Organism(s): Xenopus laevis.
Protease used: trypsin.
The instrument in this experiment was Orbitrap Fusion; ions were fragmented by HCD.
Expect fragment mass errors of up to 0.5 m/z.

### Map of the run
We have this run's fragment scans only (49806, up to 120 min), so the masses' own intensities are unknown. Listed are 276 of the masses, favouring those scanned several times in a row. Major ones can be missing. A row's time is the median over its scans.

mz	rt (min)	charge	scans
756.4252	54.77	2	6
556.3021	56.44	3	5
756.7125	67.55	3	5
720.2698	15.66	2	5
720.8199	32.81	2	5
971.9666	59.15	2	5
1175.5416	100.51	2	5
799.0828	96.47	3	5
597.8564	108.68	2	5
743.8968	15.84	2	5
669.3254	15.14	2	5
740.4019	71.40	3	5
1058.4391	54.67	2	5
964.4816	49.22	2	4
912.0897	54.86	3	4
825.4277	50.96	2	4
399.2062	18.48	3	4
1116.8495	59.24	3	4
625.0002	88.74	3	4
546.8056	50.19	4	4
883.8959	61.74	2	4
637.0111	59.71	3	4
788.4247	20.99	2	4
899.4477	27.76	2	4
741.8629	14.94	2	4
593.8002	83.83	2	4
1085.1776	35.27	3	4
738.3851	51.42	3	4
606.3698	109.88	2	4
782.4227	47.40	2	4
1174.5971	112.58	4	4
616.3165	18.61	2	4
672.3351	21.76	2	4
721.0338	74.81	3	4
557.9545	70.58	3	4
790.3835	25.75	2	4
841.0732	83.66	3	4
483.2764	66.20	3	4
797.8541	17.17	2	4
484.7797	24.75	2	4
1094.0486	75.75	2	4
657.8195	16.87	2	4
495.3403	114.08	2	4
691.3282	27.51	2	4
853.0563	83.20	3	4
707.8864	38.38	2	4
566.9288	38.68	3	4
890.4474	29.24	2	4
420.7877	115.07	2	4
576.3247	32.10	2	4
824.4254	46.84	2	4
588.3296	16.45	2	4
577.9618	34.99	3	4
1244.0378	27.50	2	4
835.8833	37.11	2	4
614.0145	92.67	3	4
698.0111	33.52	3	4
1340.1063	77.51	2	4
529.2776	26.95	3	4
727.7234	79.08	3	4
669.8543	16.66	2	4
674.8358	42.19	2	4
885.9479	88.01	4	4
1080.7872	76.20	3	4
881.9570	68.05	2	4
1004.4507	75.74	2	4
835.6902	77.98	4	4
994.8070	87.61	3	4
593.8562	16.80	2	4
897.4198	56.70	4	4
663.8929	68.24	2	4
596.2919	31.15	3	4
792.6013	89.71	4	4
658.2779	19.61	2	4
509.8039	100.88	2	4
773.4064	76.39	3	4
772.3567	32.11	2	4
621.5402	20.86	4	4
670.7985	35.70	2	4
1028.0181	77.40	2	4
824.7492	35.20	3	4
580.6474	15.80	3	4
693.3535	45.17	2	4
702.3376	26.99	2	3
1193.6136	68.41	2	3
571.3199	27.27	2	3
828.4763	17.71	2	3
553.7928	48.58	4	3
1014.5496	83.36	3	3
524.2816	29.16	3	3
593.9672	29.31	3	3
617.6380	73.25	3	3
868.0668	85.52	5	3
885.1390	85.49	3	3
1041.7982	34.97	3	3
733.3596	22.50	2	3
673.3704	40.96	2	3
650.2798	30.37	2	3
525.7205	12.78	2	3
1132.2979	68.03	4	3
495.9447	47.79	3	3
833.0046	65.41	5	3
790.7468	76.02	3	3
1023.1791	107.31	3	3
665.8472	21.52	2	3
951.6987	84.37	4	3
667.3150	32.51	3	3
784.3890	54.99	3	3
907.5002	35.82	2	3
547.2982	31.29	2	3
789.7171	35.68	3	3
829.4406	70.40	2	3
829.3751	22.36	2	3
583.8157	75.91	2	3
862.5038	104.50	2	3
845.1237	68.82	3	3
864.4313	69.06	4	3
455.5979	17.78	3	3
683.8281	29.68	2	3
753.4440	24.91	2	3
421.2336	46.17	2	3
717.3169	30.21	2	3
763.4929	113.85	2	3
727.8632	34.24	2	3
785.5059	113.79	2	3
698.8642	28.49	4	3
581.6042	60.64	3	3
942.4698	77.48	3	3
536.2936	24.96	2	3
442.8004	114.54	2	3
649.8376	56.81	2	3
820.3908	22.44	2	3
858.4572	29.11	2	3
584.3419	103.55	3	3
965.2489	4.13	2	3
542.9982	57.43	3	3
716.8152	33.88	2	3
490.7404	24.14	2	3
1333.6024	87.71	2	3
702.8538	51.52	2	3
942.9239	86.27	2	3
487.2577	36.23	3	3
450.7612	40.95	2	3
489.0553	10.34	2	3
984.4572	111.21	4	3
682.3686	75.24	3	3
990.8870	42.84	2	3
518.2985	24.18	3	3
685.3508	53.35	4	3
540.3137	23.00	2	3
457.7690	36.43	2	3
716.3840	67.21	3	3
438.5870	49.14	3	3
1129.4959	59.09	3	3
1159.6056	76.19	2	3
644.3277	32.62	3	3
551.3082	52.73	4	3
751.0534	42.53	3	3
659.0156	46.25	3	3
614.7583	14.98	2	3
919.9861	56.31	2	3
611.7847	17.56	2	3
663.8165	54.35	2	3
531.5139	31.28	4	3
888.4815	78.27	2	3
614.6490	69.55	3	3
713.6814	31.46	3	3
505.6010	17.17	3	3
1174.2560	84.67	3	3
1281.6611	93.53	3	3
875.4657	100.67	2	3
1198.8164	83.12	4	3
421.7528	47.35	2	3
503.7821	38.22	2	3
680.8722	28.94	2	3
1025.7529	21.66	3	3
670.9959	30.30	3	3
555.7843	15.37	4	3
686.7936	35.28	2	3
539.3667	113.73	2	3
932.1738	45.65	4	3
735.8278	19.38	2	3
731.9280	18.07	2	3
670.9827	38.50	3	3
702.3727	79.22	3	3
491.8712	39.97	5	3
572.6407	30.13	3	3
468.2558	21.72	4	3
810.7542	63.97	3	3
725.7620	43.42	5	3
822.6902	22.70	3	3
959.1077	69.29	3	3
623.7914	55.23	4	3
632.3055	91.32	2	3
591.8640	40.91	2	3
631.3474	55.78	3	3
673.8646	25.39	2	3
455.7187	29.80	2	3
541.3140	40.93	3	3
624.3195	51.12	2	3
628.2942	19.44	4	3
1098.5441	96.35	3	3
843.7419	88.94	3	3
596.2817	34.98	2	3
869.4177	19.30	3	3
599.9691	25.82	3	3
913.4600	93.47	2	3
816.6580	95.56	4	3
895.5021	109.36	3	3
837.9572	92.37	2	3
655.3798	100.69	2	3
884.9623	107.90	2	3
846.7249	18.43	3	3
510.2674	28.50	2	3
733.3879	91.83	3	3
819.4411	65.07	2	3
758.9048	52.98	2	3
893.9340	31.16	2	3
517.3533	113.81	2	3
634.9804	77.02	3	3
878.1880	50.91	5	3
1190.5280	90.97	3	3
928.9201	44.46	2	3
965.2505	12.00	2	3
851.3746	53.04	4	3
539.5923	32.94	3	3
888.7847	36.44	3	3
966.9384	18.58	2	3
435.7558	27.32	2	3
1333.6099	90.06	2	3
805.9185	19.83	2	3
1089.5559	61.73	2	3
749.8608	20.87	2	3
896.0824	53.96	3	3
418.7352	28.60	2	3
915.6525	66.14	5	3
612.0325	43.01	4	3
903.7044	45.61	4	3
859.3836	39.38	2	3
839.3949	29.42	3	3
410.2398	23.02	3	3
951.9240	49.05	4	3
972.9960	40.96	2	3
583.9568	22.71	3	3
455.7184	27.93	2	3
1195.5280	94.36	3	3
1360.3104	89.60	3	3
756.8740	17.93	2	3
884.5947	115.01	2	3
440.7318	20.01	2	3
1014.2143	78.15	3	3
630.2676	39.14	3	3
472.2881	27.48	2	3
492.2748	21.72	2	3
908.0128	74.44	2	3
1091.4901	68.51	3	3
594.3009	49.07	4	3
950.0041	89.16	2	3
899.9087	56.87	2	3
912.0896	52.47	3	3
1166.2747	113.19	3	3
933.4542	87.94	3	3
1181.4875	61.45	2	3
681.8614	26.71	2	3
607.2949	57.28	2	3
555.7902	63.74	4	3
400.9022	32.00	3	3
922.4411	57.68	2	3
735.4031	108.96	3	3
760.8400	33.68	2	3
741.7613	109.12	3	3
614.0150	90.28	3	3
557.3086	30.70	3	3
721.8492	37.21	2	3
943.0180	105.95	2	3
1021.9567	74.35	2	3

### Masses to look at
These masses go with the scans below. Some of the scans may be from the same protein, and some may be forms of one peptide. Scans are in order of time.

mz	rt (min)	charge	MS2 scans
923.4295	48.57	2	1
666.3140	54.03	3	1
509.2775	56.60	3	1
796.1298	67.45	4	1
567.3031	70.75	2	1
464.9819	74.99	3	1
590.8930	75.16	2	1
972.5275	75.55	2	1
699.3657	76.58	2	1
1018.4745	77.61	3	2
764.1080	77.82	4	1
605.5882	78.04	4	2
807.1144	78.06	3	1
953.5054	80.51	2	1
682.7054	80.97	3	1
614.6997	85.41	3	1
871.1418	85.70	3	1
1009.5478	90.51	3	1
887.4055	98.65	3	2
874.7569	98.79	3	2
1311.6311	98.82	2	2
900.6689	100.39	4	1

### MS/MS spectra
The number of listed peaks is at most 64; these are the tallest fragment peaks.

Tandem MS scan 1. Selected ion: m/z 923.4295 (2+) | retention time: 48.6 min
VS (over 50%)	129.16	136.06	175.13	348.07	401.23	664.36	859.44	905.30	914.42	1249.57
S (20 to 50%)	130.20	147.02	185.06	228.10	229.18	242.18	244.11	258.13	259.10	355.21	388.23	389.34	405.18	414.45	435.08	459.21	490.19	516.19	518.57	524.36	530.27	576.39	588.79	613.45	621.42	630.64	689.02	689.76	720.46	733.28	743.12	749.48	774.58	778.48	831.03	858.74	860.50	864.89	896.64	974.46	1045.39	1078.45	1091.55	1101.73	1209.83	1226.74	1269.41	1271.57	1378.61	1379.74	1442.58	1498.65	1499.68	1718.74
Labelled peaks: y1 = 147.02 | y9 = 1078.45 | y10 2+ = 613.45 | y13 = 1498.65 | b2 = 185.06 | b3 = 348.07 | y3 or b4 = 405.18 | precursor-H2O 2+ = 914.42 | imm Y = 136.06 | y13 isotope = 1499.68
Top hit: [Acetyl]-AAYGDTFESTRSIEEK (prob. 0.90)

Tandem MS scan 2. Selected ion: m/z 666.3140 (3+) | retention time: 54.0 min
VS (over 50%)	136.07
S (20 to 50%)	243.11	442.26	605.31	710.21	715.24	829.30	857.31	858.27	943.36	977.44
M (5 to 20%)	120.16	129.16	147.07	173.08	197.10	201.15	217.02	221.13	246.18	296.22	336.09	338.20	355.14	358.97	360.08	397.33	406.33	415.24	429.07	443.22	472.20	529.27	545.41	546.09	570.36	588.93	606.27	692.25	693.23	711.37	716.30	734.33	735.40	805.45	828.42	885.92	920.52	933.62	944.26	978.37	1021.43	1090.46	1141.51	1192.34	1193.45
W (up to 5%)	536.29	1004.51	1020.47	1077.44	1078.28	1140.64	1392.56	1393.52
Labelled peaks: y1 = 147.07 | y2 = 246.18 | y3 2+ = 173.08 | y4 = 442.26 | y5 = 605.31 | y6 = 734.33 | y7 = 805.45 | y8 = 920.52 | y9 = 977.44 | y10 = 1140.64 | b3 = 358.97 | b6 = 710.21 | b7 = 857.31 | b7 2+ = 429.07 | b8 = 1020.47 | b9 = 1077.44 | b10 = 1192.34 | b12 = 1392.56 | b6-H2O = 692.25 | a7 = 829.30 | imm F = 120.16 | imm Y = 136.07 | y4 isotope = 443.22 | y5 isotope = 606.27 | b6 isotope = 711.37 | y9 isotope = 978.37 | b10 isotope = 1193.45
Top hit: DSRYSTFYGDAEYPVVK (prob. 0.99)

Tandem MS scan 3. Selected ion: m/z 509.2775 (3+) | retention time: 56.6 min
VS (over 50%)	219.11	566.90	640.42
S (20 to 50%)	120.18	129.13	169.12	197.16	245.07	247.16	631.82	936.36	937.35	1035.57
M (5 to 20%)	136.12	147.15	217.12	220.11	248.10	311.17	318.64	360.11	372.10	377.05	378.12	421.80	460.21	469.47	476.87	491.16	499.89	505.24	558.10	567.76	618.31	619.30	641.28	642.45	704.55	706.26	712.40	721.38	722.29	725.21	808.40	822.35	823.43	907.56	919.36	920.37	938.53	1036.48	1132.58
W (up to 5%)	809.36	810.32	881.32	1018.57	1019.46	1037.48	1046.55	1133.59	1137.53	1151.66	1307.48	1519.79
Labelled peaks: y1 = 147.15 | y4 = 505.24 | y5 = 618.31 | y6 = 721.38 | y7 = 822.35 | y8 = 936.36 | y9 = 1035.57 | y10 = 1132.58 | y10 2+ = 566.90 | y10 3+ = 378.12 | y11 2+ = 640.42 | b2 = 247.16 | b4 = 491.16 | y1-H2O = 129.13 | y8-NH3 = 919.36 | y9-NH3 = 1018.57 | a2 = 219.11 | y10-H2O 2+ or y10-NH3 2+ = 558.10 | y11-NH3 2+ or y11-H2O 2+ = 631.82 | imm F = 120.18 | y6 isotope = 722.29 | y8-NH3 isotope = 920.37 | y9-NH3 isotope = 1019.46 | y9 isotope = 1036.48 | y10 isotope = 1133.59
Top hit: FVFPVNTCLTTRK (prob. 0.99)

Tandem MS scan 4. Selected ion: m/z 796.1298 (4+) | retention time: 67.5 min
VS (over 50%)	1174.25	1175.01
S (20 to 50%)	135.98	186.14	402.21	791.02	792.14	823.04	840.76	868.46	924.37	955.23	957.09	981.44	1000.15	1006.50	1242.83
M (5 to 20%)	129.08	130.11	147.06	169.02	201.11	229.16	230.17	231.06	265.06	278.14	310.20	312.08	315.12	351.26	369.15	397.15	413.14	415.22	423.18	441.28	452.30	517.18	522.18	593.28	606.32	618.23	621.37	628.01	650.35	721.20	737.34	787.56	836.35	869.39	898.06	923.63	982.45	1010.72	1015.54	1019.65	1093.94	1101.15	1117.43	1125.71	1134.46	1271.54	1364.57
Labelled peaks: y1 = 147.06 | y2 = 310.20 | y4 = 452.30 | y11 2+ = 628.01 | y13 2+ = 791.02 | y14 2+ = 840.76 | y15 2+ = 898.06 | y16 2+ = 955.23 | y17 2+ = 1019.65 | y18 2+ = 1101.15 | b5 = 606.32 | b6 = 737.34 | b6 2+ = 369.15 | b7 = 868.46 | b8 = 981.44 | y1-H2O = 129.08 | y6-H2O = 650.35 | imm Y = 135.98 | b7 isotope = 869.39
Top hit: KFTQTMMIYENDVYYYRPGLTDAAYK (prob. 0.99)

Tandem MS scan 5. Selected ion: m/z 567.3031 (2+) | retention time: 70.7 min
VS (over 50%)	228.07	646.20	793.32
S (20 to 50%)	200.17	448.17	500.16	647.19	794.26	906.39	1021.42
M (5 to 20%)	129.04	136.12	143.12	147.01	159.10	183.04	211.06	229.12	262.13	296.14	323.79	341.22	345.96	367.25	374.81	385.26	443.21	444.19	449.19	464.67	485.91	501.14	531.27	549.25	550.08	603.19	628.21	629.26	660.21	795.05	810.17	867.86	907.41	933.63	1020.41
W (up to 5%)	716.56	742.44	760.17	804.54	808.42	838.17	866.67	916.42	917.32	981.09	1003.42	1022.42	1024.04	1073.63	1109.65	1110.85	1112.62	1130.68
Labelled peaks: y1 = 147.01 | y2 = 262.13 | y3 = 448.17 | y4 = 549.25 | y5 = 646.20 | y5 2+ = 323.79 | y6 = 793.32 | y7 = 906.39 | y8 = 1020.41 | b2 = 228.07 | b3 = 341.22 | y1-H2O = 129.04 | y4-H2O = 531.27 | y5-H2O = 628.21 | y8-NH3 = 1003.42 | b2-NH3 = 211.06 | a2 = 200.17 | imm W = 159.10 | y5 isotope = 647.19 | y6 isotope = 794.26 | y7 isotope = 907.41
Top hit: INIFPTWDK (prob. 0.99)

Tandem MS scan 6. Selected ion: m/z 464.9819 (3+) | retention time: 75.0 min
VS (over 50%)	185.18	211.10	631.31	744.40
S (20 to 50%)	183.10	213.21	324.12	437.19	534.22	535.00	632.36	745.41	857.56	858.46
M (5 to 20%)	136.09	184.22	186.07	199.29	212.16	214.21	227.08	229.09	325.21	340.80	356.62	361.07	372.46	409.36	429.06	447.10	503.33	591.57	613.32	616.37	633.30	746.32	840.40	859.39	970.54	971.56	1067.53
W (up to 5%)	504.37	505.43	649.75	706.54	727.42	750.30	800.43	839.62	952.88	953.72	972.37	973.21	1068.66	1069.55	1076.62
Labelled peaks: y4 = 503.33 | y6 = 631.31 | y6 3+ = 211.10 | y7 = 744.40 | y8 = 857.56 | y8 2+ = 429.06 | y9 = 970.54 | y9 3+ = 324.12 | y10 = 1067.53 | y10 2+ = 534.22 | y10 3+ = 356.62 | b2 = 213.21 | y6-H2O = 613.32 | y7-NH3 = 727.42 | a2 = 185.18 | y4 isotope = 504.37 | y6 isotope = 632.36 | y7 isotope = 745.41 | y8 isotope = 858.46 | y9 isotope = 971.56 | y10 isotope = 1068.66
Top hit: VLLPLLIGASRLK (prob. 0.99)

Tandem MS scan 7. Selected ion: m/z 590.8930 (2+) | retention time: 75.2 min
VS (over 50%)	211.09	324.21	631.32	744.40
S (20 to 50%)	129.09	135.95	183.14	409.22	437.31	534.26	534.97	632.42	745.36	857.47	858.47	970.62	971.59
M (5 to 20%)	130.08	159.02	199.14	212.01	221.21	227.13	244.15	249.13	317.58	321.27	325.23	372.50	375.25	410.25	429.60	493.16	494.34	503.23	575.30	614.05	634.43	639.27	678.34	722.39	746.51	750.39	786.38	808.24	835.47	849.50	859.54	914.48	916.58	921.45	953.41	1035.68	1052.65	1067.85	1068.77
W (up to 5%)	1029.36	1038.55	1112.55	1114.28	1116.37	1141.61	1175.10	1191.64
Against scan 6, the neutral mass is about 212.15 Da lighter. Recurring here: that scan's y4, y6, y7, y8, y9 and y10 2+.
Labelled peaks: y4 = 503.23 | y6 = 631.32 | y7 = 744.40 | y8 = 857.47 | y9 = 970.62 | y10 2+ = 534.26 | b2 = 211.09 | b3 = 324.21 | b4 = 437.31 | b7 = 678.34 | b9 = 921.45 | y1-H2O = 129.09 | y9-NH3 = 953.41 | a2 = 183.14 | a4 = 409.22 | y6 isotope = 632.42 | y7 isotope = 745.36
Top hit: LPLLIGASRLK (prob. 0.99)

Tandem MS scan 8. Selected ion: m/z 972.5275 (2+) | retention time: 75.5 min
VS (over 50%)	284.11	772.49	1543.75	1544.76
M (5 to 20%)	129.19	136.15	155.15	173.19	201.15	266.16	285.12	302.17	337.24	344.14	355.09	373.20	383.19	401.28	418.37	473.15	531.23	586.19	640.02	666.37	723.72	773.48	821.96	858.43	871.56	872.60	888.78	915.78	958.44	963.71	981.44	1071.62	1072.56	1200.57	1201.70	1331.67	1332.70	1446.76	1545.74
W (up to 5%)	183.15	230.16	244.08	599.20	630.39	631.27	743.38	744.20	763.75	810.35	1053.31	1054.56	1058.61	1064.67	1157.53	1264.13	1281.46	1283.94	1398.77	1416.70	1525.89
Labelled peaks: y4 = 531.23 | y5 = 630.39 | y6 = 743.38 | y7 = 871.56 | y8 = 958.44 | y9 = 1071.62 | y10 = 1200.57 | y11 = 1331.67 | y11 2+ = 666.37 | y12 = 1446.76 | y13 = 1543.75 | y13 2+ = 772.49 | y14 2+ = 821.96 | y15 2+ = 872.60 | y16 2+ = 915.78 | b2 = 201.15 | b3 = 302.17 | y1-H2O = 129.19 | y2-H2O = 244.08 | y13-H2O = 1525.89 | b2-H2O = 183.15 | b3-H2O = 284.11 | b4-H2O = 383.19 | a2 = 173.19 | a4 = 373.20 | precursor-H2O 2+ = 963.71 | y9 isotope = 1072.56 | y10 isotope = 1201.70 | y11 isotope = 1332.70 | y13 isotope = 1544.76
Top hit: LSTVPDMELSQLVLRDK (prob. 0.99)

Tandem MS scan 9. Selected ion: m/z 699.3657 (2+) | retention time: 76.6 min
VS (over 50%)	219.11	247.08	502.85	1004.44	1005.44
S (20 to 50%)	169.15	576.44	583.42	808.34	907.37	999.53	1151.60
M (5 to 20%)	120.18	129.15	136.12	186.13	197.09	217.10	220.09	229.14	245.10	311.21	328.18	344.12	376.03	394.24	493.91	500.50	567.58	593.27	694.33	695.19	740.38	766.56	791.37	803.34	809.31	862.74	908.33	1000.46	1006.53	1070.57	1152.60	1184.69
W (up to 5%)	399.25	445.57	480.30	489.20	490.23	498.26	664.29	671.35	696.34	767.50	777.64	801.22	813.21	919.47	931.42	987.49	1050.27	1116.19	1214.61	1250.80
Against scan 3, this peptide measures about 128.09 Da lighter. Recurring here: scan 3's b2. Moved by the same mass: that scan's y5 to 490.23 (y4 here), y6 to 593.27 (y5 here), y7 to 694.33 (y6 here), y8 to 808.34 (y7 here), y9 to 907.37 (y8 here).
Labelled peaks: y4 = 490.23 | y5 = 593.27 | y6 = 694.33 | y7 = 808.34 | y8 = 907.37 | y9 = 1004.44 | y9 2+ = 502.85 | y10 = 1151.60 | y10 2+ = 576.44 | b2 = 247.08 | b3 = 394.24 | y7-NH3 = 791.37 | y9-NH3 = 987.49 | y9-H2O 2+ = 493.91 | b2-H2O = 229.14 | b3-H2O = 376.03 | a2 = 219.11 | y6 isotope = 695.19 | y7 isotope = 809.31 | y9 isotope = 1005.44 | y10 isotope = 1152.60
Top hit: FVFPVNTCLTTR (prob. 0.99)

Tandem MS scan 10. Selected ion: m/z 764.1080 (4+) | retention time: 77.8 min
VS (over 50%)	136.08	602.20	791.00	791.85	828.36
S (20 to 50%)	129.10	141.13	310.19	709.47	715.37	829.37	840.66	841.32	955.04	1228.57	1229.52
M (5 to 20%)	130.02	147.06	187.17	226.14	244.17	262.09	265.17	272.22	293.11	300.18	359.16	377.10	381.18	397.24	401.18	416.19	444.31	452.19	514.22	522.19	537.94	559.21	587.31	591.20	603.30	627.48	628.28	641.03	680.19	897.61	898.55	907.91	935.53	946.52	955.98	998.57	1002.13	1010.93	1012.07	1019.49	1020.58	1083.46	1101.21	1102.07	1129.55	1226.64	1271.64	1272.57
Compared with scan 4, the neutral mass is about 128.09 Da lighter. The peaks in common include that scan's y1, y2, y4, y13 2+, y14 2+, y16 2+, y17 2+ and y18 2+.
Labelled peaks: y1 = 147.06 | y2 = 310.19 | y3 = 381.18 | y4 = 452.19 | y9 = 935.53 | y12 2+ = 709.47 | y13 2+ = 791.00 | y14 2+ = 840.66 | y16 2+ = 955.04 | y17 2+ = 1019.49 | y17 3+ = 680.19 | y18 2+ = 1101.21 | b3 = 377.10 | y1-H2O = 129.10 | y2-NH3 = 293.11 | b3-H2O = 359.16 | b5-H2O = 591.20 | imm Y = 136.08
Top hit: FTQTMMIYENDVYYYRPGLTDAAYK (prob. 0.99)

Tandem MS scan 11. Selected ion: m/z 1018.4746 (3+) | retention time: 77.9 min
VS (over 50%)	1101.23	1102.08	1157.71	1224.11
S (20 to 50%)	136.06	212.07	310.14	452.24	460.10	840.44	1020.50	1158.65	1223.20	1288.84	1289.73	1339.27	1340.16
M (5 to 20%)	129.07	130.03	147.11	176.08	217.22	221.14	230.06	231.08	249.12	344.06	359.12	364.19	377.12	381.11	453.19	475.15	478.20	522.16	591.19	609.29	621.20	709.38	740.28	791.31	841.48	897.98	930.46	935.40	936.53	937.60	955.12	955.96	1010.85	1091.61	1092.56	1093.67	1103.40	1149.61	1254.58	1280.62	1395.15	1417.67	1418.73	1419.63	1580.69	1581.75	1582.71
The same neutral mass as scan 10, in a different charge state and at about the same time. The peaks in common include scan 10's y3, y4, y9, y12 2+, y13 2+, y14 2+, y16 2+ and y18 2+.
Labelled peaks: y1 = 147.11 | y2 = 310.14 | y3 = 381.11 | y4 = 452.24 | y9 = 935.40 | y10 = 1091.61 | y11 = 1254.58 | y12 = 1417.67 | y12 2+ = 709.38 | y13 = 1580.69 | y13 2+ = 791.31 | y14 2+ = 840.44 | y15 2+ = 897.98 | y16 2+ = 955.12 | y18 2+ = 1101.23 | y19 2+ = 1157.71 | y20 2+ = 1223.20 | y21 2+ = 1288.84 | y22 2+ = 1339.27 | b2 = 249.12 | b3 = 377.12 | b4 = 478.20 | b5 = 609.29 | b6 = 740.28 | y1-H2O = 129.07 | y3-NH3 = 364.19 | b2-H2O = 231.08 | b3-H2O = 359.12 | b5-H2O = 591.19 | b10-H2O 2+ = 621.20 | a2 = 221.14 | imm Y = 136.06 | y4 isotope = 453.19 | y12 isotope = 1418.73 | y13 isotope = 1581.75
Top hit: FTQTMMIYENDVYYYRPGLTDAAYK (prob. 0.99)

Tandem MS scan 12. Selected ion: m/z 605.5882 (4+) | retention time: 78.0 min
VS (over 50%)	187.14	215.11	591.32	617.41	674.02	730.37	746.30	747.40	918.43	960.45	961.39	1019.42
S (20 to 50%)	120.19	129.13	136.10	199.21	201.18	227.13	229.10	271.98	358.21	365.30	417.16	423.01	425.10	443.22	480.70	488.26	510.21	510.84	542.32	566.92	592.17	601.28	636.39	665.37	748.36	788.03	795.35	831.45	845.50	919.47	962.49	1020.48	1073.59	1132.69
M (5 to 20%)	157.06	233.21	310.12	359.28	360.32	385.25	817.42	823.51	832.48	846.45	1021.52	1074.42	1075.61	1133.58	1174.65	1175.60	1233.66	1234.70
Labelled peaks: y3 = 417.16 | y4 = 488.26 | y5 = 601.28 | y6 = 730.37 | y7 = 831.45 | y8 = 918.43 | y9 = 1019.42 | y9 2+ = 510.21 | y10 = 1132.69 | y10 2+ = 566.92 | y11 = 1233.66 | y11 2+ = 617.41 | y12 2+ = 674.02 | y14 2+ = 788.03 | b3 = 358.21 | b5 = 542.32 | b7 = 746.30 | b9 = 960.45 | b9 2+ = 480.70 | b10 = 1073.59 | b15 2+ = 795.35 | y1-H2O = 129.13 | a4 = 443.22 | a8 = 817.42 | b8 or b16 2+ = 845.50 | b7 isotope = 747.40 | y7 isotope = 832.48 | y8 isotope = 919.47 | b9 isotope = 961.39 | y9 isotope = 1020.48 | b10 isotope = 1074.42 | y10 isotope = 1133.58 | y11 isotope = 1234.70
Top hit: NSRIAFGVDLLTLTSTEIANRK (prob. 0.99)

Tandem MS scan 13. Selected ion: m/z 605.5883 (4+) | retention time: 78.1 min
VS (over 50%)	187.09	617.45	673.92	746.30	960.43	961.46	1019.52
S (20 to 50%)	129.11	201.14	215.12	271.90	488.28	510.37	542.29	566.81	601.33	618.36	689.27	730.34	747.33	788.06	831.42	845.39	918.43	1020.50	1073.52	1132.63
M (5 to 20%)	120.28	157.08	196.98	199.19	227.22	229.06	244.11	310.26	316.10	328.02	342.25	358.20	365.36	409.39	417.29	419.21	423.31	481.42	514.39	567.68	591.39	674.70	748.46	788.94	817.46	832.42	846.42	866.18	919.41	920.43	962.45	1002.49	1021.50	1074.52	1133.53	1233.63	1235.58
Same precursor as scan 12 and at about the same time. The peaks in common include scan 12's y9, y9 2+, y10, y10 2+, y11, y11 2+, y12 2+ and y14 2+.
Labelled peaks: y3 = 417.29 | y4 = 488.28 | y5 = 601.33 | y6 = 730.34 | y7 = 831.42 | y8 = 918.43 | y9 = 1019.52 | y9 2+ = 510.37 | y10 = 1132.63 | y10 2+ = 566.81 | y11 = 1233.63 | y11 2+ = 617.45 | y12 2+ = 673.92 | y14 2+ = 788.06 | y16 2+ = 866.18 | b3 = 358.20 | b5 = 542.29 | b5 2+ = 271.90 | b6 = 689.27 | b7 = 746.30 | b8 2+ = 423.31 | b9 = 960.43 | b10 = 1073.52 | y1-H2O = 129.11 | a8 = 817.46 | b8 or b16 2+ = 845.39 | b7 isotope = 747.33 | y7 isotope = 832.42 | y8 isotope = 919.41 | b9 isotope = 961.46 | y9 isotope = 1020.50 | b10 isotope = 1074.52 | y10 isotope = 1133.53
Top hit: NSRIAFGVDLLTLTSTEIANRK (prob. 0.99)

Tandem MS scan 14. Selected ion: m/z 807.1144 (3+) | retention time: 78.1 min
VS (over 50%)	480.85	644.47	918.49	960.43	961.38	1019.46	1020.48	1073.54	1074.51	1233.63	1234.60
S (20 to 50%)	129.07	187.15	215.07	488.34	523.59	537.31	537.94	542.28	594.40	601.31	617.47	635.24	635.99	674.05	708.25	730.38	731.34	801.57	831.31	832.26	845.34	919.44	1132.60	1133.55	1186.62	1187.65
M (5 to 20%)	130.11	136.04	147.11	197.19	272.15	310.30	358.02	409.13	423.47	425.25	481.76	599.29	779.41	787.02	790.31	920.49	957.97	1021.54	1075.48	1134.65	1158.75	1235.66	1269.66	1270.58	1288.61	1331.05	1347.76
Same neutral mass as scan 12, in a different charge state and at about the same time. Shared peaks include that scan's y6, y7, y8, y9, y10, y11, y11 2+ and y12 2+.
Labelled peaks: y1 = 147.11 | y4 = 488.34 | y5 = 601.31 | y6 = 730.38 | y7 = 831.31 | y8 = 918.49 | y9 = 1019.46 | y10 = 1132.60 | y11 = 1233.63 | y11 2+ = 617.47 | y12 2+ = 674.05 | b3 = 358.02 | b5 = 542.28 | b5 2+ = 272.15 | b8 2+ = 423.47 | b9 = 960.43 | b9 2+ = 480.85 | b10 = 1073.54 | b10 2+ = 537.31 | b11 = 1186.62 | b12 2+ = 644.47 | y1-H2O = 129.07 | b12-H2O = 1269.66 | b8 or b16 2+ = 845.34 | b18-NH3 2+ or b18-H2O 2+ = 957.97 | y7 isotope = 832.26 | y8 isotope = 919.44 | b9 isotope = 961.38 | y10 isotope = 1133.55 | y11 isotope = 1234.60
Top hit: NSRIAFGVDLLTLTSTEIANRK (prob. 0.99)

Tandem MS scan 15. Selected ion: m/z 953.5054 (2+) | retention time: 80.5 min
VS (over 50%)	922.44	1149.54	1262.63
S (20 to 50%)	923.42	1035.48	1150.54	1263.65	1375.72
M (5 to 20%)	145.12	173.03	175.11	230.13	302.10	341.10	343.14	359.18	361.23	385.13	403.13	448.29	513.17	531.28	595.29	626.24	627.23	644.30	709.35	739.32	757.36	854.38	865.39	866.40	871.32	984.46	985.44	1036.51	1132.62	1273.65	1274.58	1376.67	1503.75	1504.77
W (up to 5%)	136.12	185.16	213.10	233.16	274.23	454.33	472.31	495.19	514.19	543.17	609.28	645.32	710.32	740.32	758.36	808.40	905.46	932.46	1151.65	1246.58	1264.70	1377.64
Labelled peaks: y1 = 175.11 | y3 = 361.23 | y4 = 448.29 | y5 = 595.29 | y6 = 709.35 | y7 = 808.40 | y8 = 865.39 | y9 = 922.44 | y10 = 1035.48 | y11 = 1149.54 | y12 = 1262.63 | y13 = 1375.72 | y14 = 1503.75 | b2 = 173.03 | b3 = 302.10 | b4 = 403.13 | b5 = 531.28 | b6 = 644.30 | b7 = 757.36 | b8 = 871.32 | b9 = 984.46 | y3-H2O = 343.14 | y9-NH3 = 905.46 | y11-NH3 = 1132.62 | b4-H2O = 385.13 | b5-H2O = 513.17 | b6-H2O = 626.24 | b7-H2O = 739.32 | b8-NH3 = 854.38 | a2 = 145.12 | b6 isotope = 645.32 | y6 isotope = 710.32 | b7 isotope = 758.36 | y8 isotope = 866.40 | y9 isotope = 923.42 | b9 isotope = 985.44 | y10 isotope = 1036.51 | y11 isotope = 1150.54 | y12 isotope = 1263.65 | y13 isotope = 1376.67 | y14 isotope = 1504.77
Top hit: TAETQLLNIGGVNFSSVR (prob. 0.99)

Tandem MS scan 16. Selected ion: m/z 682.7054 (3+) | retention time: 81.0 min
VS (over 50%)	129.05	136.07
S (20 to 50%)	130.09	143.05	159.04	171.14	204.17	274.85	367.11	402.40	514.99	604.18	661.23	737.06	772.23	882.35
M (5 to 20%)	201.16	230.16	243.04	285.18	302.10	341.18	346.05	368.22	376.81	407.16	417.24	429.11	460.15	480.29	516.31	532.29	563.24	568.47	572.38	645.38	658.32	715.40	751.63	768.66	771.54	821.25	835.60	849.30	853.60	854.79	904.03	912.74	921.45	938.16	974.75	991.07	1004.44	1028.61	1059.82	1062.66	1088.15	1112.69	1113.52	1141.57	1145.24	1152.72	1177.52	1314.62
Labelled peaks: y2 = 204.17 | y3 = 367.11 | y4 = 480.29 | y10 = 1028.61 | y10 2+ = 514.99 | y11 = 1141.57 | y15 2+ = 772.23 | y16 2+ = 853.60 | y17 2+ = 882.35 | b2 = 171.14 | b4 = 341.18 | y1-H2O = 129.05 | b7-H2O = 715.40 | a2 = 143.05 | imm Y = 136.07
Top hit: VALGYTQGDIGHALGILYGK (prob. 0.90)

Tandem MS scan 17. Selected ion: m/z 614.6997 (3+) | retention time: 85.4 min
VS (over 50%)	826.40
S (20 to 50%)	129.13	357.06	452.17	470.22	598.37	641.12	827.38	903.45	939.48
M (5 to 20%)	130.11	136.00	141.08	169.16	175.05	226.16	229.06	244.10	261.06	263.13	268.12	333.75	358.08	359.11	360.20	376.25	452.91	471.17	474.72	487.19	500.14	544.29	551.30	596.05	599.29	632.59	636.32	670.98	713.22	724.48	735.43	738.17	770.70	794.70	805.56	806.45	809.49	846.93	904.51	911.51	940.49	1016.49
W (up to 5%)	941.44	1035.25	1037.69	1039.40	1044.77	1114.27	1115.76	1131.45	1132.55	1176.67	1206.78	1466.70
Labelled peaks: y2 = 261.06 | y3 = 360.20 | y5 = 636.32 | y6 = 735.43 | y7 = 806.45 | y8 = 903.45 | y9 = 1016.49 | y10 = 1131.45 | b2 = 244.10 | b3 = 357.06 | b5 = 598.37 | b7 = 826.40 | b8 = 939.48 | b11 = 1206.78 | b2-H2O = 226.16 | b7-NH3 = 809.49 | y8 2+ or b4-H2O = 452.17 | b4 or b8 2+ = 470.22 | imm Y = 136.00 | b5 isotope = 599.29 | b7 isotope = 827.38 | y8 isotope = 904.51 | b8 isotope = 940.49
Top hit: RSLLQLDLPAVYLVNK (prob. 0.99)

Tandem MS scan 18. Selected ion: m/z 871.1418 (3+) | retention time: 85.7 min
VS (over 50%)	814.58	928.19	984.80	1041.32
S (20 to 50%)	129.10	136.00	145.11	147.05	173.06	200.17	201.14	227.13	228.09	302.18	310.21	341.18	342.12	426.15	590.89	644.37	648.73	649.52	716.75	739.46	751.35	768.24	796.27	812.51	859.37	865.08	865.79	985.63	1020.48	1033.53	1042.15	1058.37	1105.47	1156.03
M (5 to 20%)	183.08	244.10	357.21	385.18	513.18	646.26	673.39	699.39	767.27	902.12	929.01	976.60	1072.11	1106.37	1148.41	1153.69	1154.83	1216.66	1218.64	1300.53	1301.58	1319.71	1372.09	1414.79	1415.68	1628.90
Compared with scan 15, the neutral mass is about 705.41 Da heavier. The peaks in common include that scan's b2, b3 and b6. Moved by the same mass: that scan's y4 to 1153.69 (y10 here), y5 to 1300.53 (y11 here), y6 to 1414.79 (y12 here).
Labelled peaks: y1 = 147.05 | y2 = 310.21 | y10 = 1153.69 | y11 = 1300.53 | y12 = 1414.79 | y15 2+ = 814.58 | y17 2+ = 928.19 | y18 2+ = 984.80 | y19 2+ = 1041.32 | y20 2+ = 1105.47 | y21 2+ = 1156.03 | b2 = 173.06 | b3 = 302.18 | b6 = 644.37 | y1-H2O = 129.10 | b4-H2O = 385.18 | b5-H2O = 513.18 | b7-H2O = 739.46 | a2 = 145.11 | precursor-H2O 3+ = 865.08 | imm Y = 136.00 | y11 isotope = 1301.58
Top hit: TAETQLLNIGGVNFSSVRSTILYK (prob. 0.99)

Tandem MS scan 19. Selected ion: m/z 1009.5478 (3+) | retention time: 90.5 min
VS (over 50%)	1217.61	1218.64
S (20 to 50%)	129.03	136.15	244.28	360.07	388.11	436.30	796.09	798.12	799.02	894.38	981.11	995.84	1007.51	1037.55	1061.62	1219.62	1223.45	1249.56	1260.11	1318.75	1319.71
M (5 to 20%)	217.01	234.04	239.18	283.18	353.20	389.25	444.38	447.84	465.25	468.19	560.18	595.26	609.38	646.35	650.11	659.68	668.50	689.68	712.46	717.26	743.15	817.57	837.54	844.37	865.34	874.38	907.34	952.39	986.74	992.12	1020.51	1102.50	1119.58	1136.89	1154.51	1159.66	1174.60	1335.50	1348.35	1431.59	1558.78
Labelled peaks: y4 = 436.30 | y8 = 894.38 | y8 2+ = 447.84 | y9 = 1007.51 | y11 = 1217.61 | y11 2+ = 609.38 | y12 = 1318.75 | y18 2+ = 995.84 | b2 = 239.18 | b4 = 465.25 | b9 = 1037.55 | y1-H2O = 129.03 | b9-NH3 = 1020.51 | y11 isotope = 1218.64
Top hit: HTIIKEITTPFDAQLTPIIN[Deamidated]ETISTTK (prob. 0.85)

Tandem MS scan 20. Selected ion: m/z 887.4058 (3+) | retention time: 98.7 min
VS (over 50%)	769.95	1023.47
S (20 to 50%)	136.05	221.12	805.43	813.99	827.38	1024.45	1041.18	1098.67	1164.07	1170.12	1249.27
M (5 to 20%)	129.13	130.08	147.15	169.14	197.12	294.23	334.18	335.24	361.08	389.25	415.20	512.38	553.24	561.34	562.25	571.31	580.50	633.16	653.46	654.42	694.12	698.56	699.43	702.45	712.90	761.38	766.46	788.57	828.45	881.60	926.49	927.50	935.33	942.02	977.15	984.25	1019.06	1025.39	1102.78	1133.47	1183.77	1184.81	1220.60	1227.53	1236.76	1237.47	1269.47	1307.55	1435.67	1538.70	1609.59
Labelled peaks: y1 = 147.15 | y2 = 294.23 | y5 = 571.31 | y8 = 827.38 | y9 = 926.49 | y10 = 1023.47 | y10 2+ = 512.38 | y12 = 1236.76 | y18 2+ = 984.25 | y19 2+ = 1041.18 | y20 2+ = 1098.67 | y21 2+ = 1164.07 | y22 2+ = 1220.60 | y23 2+ = 1249.27 | b2 = 221.12 | b3 = 334.18 | b12 2+ = 712.90 | b13 = 1538.70 | b21 2+ = 1102.78 | y1-H2O = 129.13 | y5-H2O = 553.24 | b11-H2O = 1307.55 | b5-H2O or b9 2+ = 562.25 | precursor-H2O 3+ = 881.60 | imm Y = 136.05 | y8 isotope = 828.45 | y9 isotope = 927.50 | y10 isotope = 1024.45
Top hit: YGLMDNYLDTTVNVPVGAQGGYFK with a calcium ion in place of two protons (+37.947 Da) (unlocalised) (prob. 0.90)

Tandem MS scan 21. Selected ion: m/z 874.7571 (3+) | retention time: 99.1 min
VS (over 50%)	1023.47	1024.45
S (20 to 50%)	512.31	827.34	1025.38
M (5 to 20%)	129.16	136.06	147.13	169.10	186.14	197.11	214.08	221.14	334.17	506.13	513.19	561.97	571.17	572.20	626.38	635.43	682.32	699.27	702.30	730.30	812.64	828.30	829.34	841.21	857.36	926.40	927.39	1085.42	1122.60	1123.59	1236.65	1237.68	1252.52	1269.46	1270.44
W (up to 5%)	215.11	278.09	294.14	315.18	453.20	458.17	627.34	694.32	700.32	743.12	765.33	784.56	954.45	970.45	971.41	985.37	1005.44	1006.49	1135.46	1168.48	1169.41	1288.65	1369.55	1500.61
Relative to scan 20, the neutral mass is about 37.95 Da lighter. Recurring here: scan 20's y1, y2, y5, y8, y9, y10, y10 2+ and y12. Shifted by that mass: scan 20's b13 to 1500.61.
Labelled peaks: y1 = 147.13 | y2 = 294.14 | y5 = 571.17 | y6 = 699.27 | y8 = 827.34 | y9 = 926.40 | y10 = 1023.47 | y10 2+ = 512.31 | y11 = 1122.60 | y12 = 1236.65 | b2 = 221.14 | b3 = 334.17 | b6 = 694.32 | b7 = 857.36 | b8 = 970.45 | b9 = 1085.42 | b13 = 1500.61 | y6-NH3 = 682.32 | y10-H2O = 1005.44 | b10-H2O = 1168.48 | b11-H2O = 1269.46 | b12-NH3 = 1369.55 | imm Y = 136.06 | y8 isotope = 828.30 | y9 isotope = 927.39 | y10 isotope = 1024.45
Top hit: YGLMDNYLDTTVNVPVGAQGGYFK (prob. 0.99)

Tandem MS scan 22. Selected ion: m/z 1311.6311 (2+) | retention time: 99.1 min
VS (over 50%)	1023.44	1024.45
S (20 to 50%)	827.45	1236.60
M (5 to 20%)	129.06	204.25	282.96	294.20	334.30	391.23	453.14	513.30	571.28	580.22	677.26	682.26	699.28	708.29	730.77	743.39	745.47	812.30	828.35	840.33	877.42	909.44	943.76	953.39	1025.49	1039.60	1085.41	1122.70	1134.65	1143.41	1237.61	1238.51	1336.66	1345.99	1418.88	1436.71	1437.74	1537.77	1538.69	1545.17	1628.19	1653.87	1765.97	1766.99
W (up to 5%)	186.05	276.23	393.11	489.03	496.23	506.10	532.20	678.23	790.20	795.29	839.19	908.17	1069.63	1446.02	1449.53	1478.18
Same neutral mass as scan 21, in a different charge state and at about the same time. The peaks in common include scan 21's b9, y2, y5, y6, y8, y10, y11 and y12.
Labelled peaks: y2 = 294.20 | y5 = 571.28 | y6 = 699.28 | y8 = 827.45 | y10 = 1023.44 | y11 = 1122.70 | y12 = 1236.60 | y14 = 1436.71 | y15 = 1537.77 | y17 = 1765.97 | b3 = 334.30 | b5 = 580.22 | b9 = 1085.41 | y1-H2O = 129.06 | y2-H2O = 276.23 | y4-H2O = 496.23 | y6-NH3 = 682.26 | y9-NH3 = 909.44 | b6-NH3 = 677.26 | b7-H2O = 839.19 | b7-NH3 = 840.33 | b8-NH3 = 953.39 | b6-NH3 isotope = 678.23 | y8 isotope = 828.35 | y10 isotope = 1024.45 | y12 isotope = 1237.61 | y14 isotope = 1437.74 | y15 isotope = 1538.69 | y17 isotope = 1766.99
Top hit: YGLMDNYLDTTVNVPVGAQGGYFK (prob. 0.99)

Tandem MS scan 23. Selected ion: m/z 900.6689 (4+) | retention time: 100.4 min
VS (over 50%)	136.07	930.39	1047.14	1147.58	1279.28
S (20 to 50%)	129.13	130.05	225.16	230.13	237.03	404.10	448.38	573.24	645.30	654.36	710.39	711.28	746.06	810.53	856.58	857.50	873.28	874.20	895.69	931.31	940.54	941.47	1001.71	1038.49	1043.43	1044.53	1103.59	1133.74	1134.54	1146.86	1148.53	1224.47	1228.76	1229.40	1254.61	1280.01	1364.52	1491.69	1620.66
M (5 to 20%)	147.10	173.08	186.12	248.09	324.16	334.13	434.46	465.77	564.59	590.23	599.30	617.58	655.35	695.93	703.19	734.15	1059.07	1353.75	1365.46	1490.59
Labelled peaks: y1 = 147.10 | y2 = 248.09 | y4 = 404.10 | y5 = 590.23 | y9 = 1038.49 | y10 = 1224.47 | y11 = 1353.75 | y12 = 1490.59 | y12 2+ = 746.06 | y13 2+ = 810.53 | y15 2+ = 940.54 | y17 2+ = 1047.14 | y18 2+ = 1103.59 | y19 2+ = 1146.86 | y20 2+ = 1228.76 | y21 2+ = 1279.28 | y23 2+ = 1364.52 | b2 = 225.16 | b3 = 324.16 | b7 = 710.39 | b8 = 873.28 | b9 = 930.39 | b9 2+ = 465.77 | b10 = 1043.43 | b12 2+ = 654.36 | y1-H2O = 129.13 | y2-H2O = 230.13 | y5-NH3 or b11 2+ = 573.24 | imm Y = 136.07 | b7 isotope = 711.28 | b9 isotope = 931.31 | b10 isotope = 1044.53
Top hit: SHVSNGQYGITYSINVFLEHEWDDSMWGVTK (prob. 0.99)

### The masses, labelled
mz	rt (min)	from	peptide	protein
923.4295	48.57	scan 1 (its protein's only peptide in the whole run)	[Acetyl]-AAYGDTFESTRSIEEK	cwf19l2.L (rests on one peptide)
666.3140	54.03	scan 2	DSRYSTFYGDAEYPVVK	Egg envelope component ZPAX (B7ZQD3)
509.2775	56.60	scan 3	FVFPVNTCLTTRK	Egg envelope component ZPAX (B7ZQD3)
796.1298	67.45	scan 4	KFTQTMMIYENDVYYYRPGLTDAAYK	Egg envelope component ZPAX (B7ZQD3)
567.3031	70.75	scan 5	INIFPTWDK	Egg envelope component ZPAX (B7ZQD3)
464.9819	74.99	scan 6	VLLPLLIGASRLK	Egg envelope component ZPAX (B7ZQD3)
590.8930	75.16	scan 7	LPLLIGASRLK	Egg envelope component ZPAX (B7ZQD3)
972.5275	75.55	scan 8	LSTVPDMELSQLVLRDK	Egg envelope component ZPAX (B7ZQD3)
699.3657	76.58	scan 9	FVFPVNTCLTTR	Egg envelope component ZPAX (B7ZQD3)
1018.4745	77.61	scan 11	FTQTMMIYENDVYYYRPGLTDAAYK	Egg envelope component ZPAX (B7ZQD3)
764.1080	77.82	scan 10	FTQTMMIYENDVYYYRPGLTDAAYK	Egg envelope component ZPAX (B7ZQD3)
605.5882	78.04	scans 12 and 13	NSRIAFGVDLLTLTSTEIANRK	Egg envelope component ZPAX (B7ZQD3)
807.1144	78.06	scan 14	NSRIAFGVDLLTLTSTEIANRK	Egg envelope component ZPAX (B7ZQD3)
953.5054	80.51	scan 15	TAETQLLNIGGVNFSSVR	Egg envelope component ZPAX (B7ZQD3)
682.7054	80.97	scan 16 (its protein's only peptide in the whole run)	VALGYTQGDIGHALGILYGK	pou5f1.3 (rests on one peptide)
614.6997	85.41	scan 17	RSLLQLDLPAVYLVNK	Egg envelope component ZPAX (B7ZQD3)
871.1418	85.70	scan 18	TAETQLLNIGGVNFSSVRSTILYK	Egg envelope component ZPAX (B7ZQD3)
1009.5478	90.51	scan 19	HTIIKEITTPFDAQLTPIIN[Deamidated]ETISTTK	Egg envelope component ZPAX (B7ZQD3)
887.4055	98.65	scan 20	YGLMDNYLDTTVNVPVGAQGGYFK, carrying a calcium ion in place of two protons (+37.947 Da) at an undetermined site	Egg envelope component ZPAX (B7ZQD3)
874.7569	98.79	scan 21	YGLMDNYLDTTVNVPVGAQGGYFK	Egg envelope component ZPAX (B7ZQD3)
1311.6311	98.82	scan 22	YGLMDNYLDTTVNVPVGAQGGYFK	Egg envelope component ZPAX (B7ZQD3)
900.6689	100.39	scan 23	SHVSNGQYGITYSINVFLEHEWDDSMWGVTK	Egg envelope component ZPAX (B7ZQD3)

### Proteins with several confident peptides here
- Scans 2, 3, 4, 5, 6, 7, 8, 9, 10, 11, 12, 13, 14, 15, 17, 18, 19, 20, 21, 22 and 23: 16 peptides of Egg envelope component ZPAX (LOC398158, B7ZQD3). These scans cover residues 36-51, 111-119, 225-248, 281-397, 622-638, 652-689 and 732-748 of its 905 residues.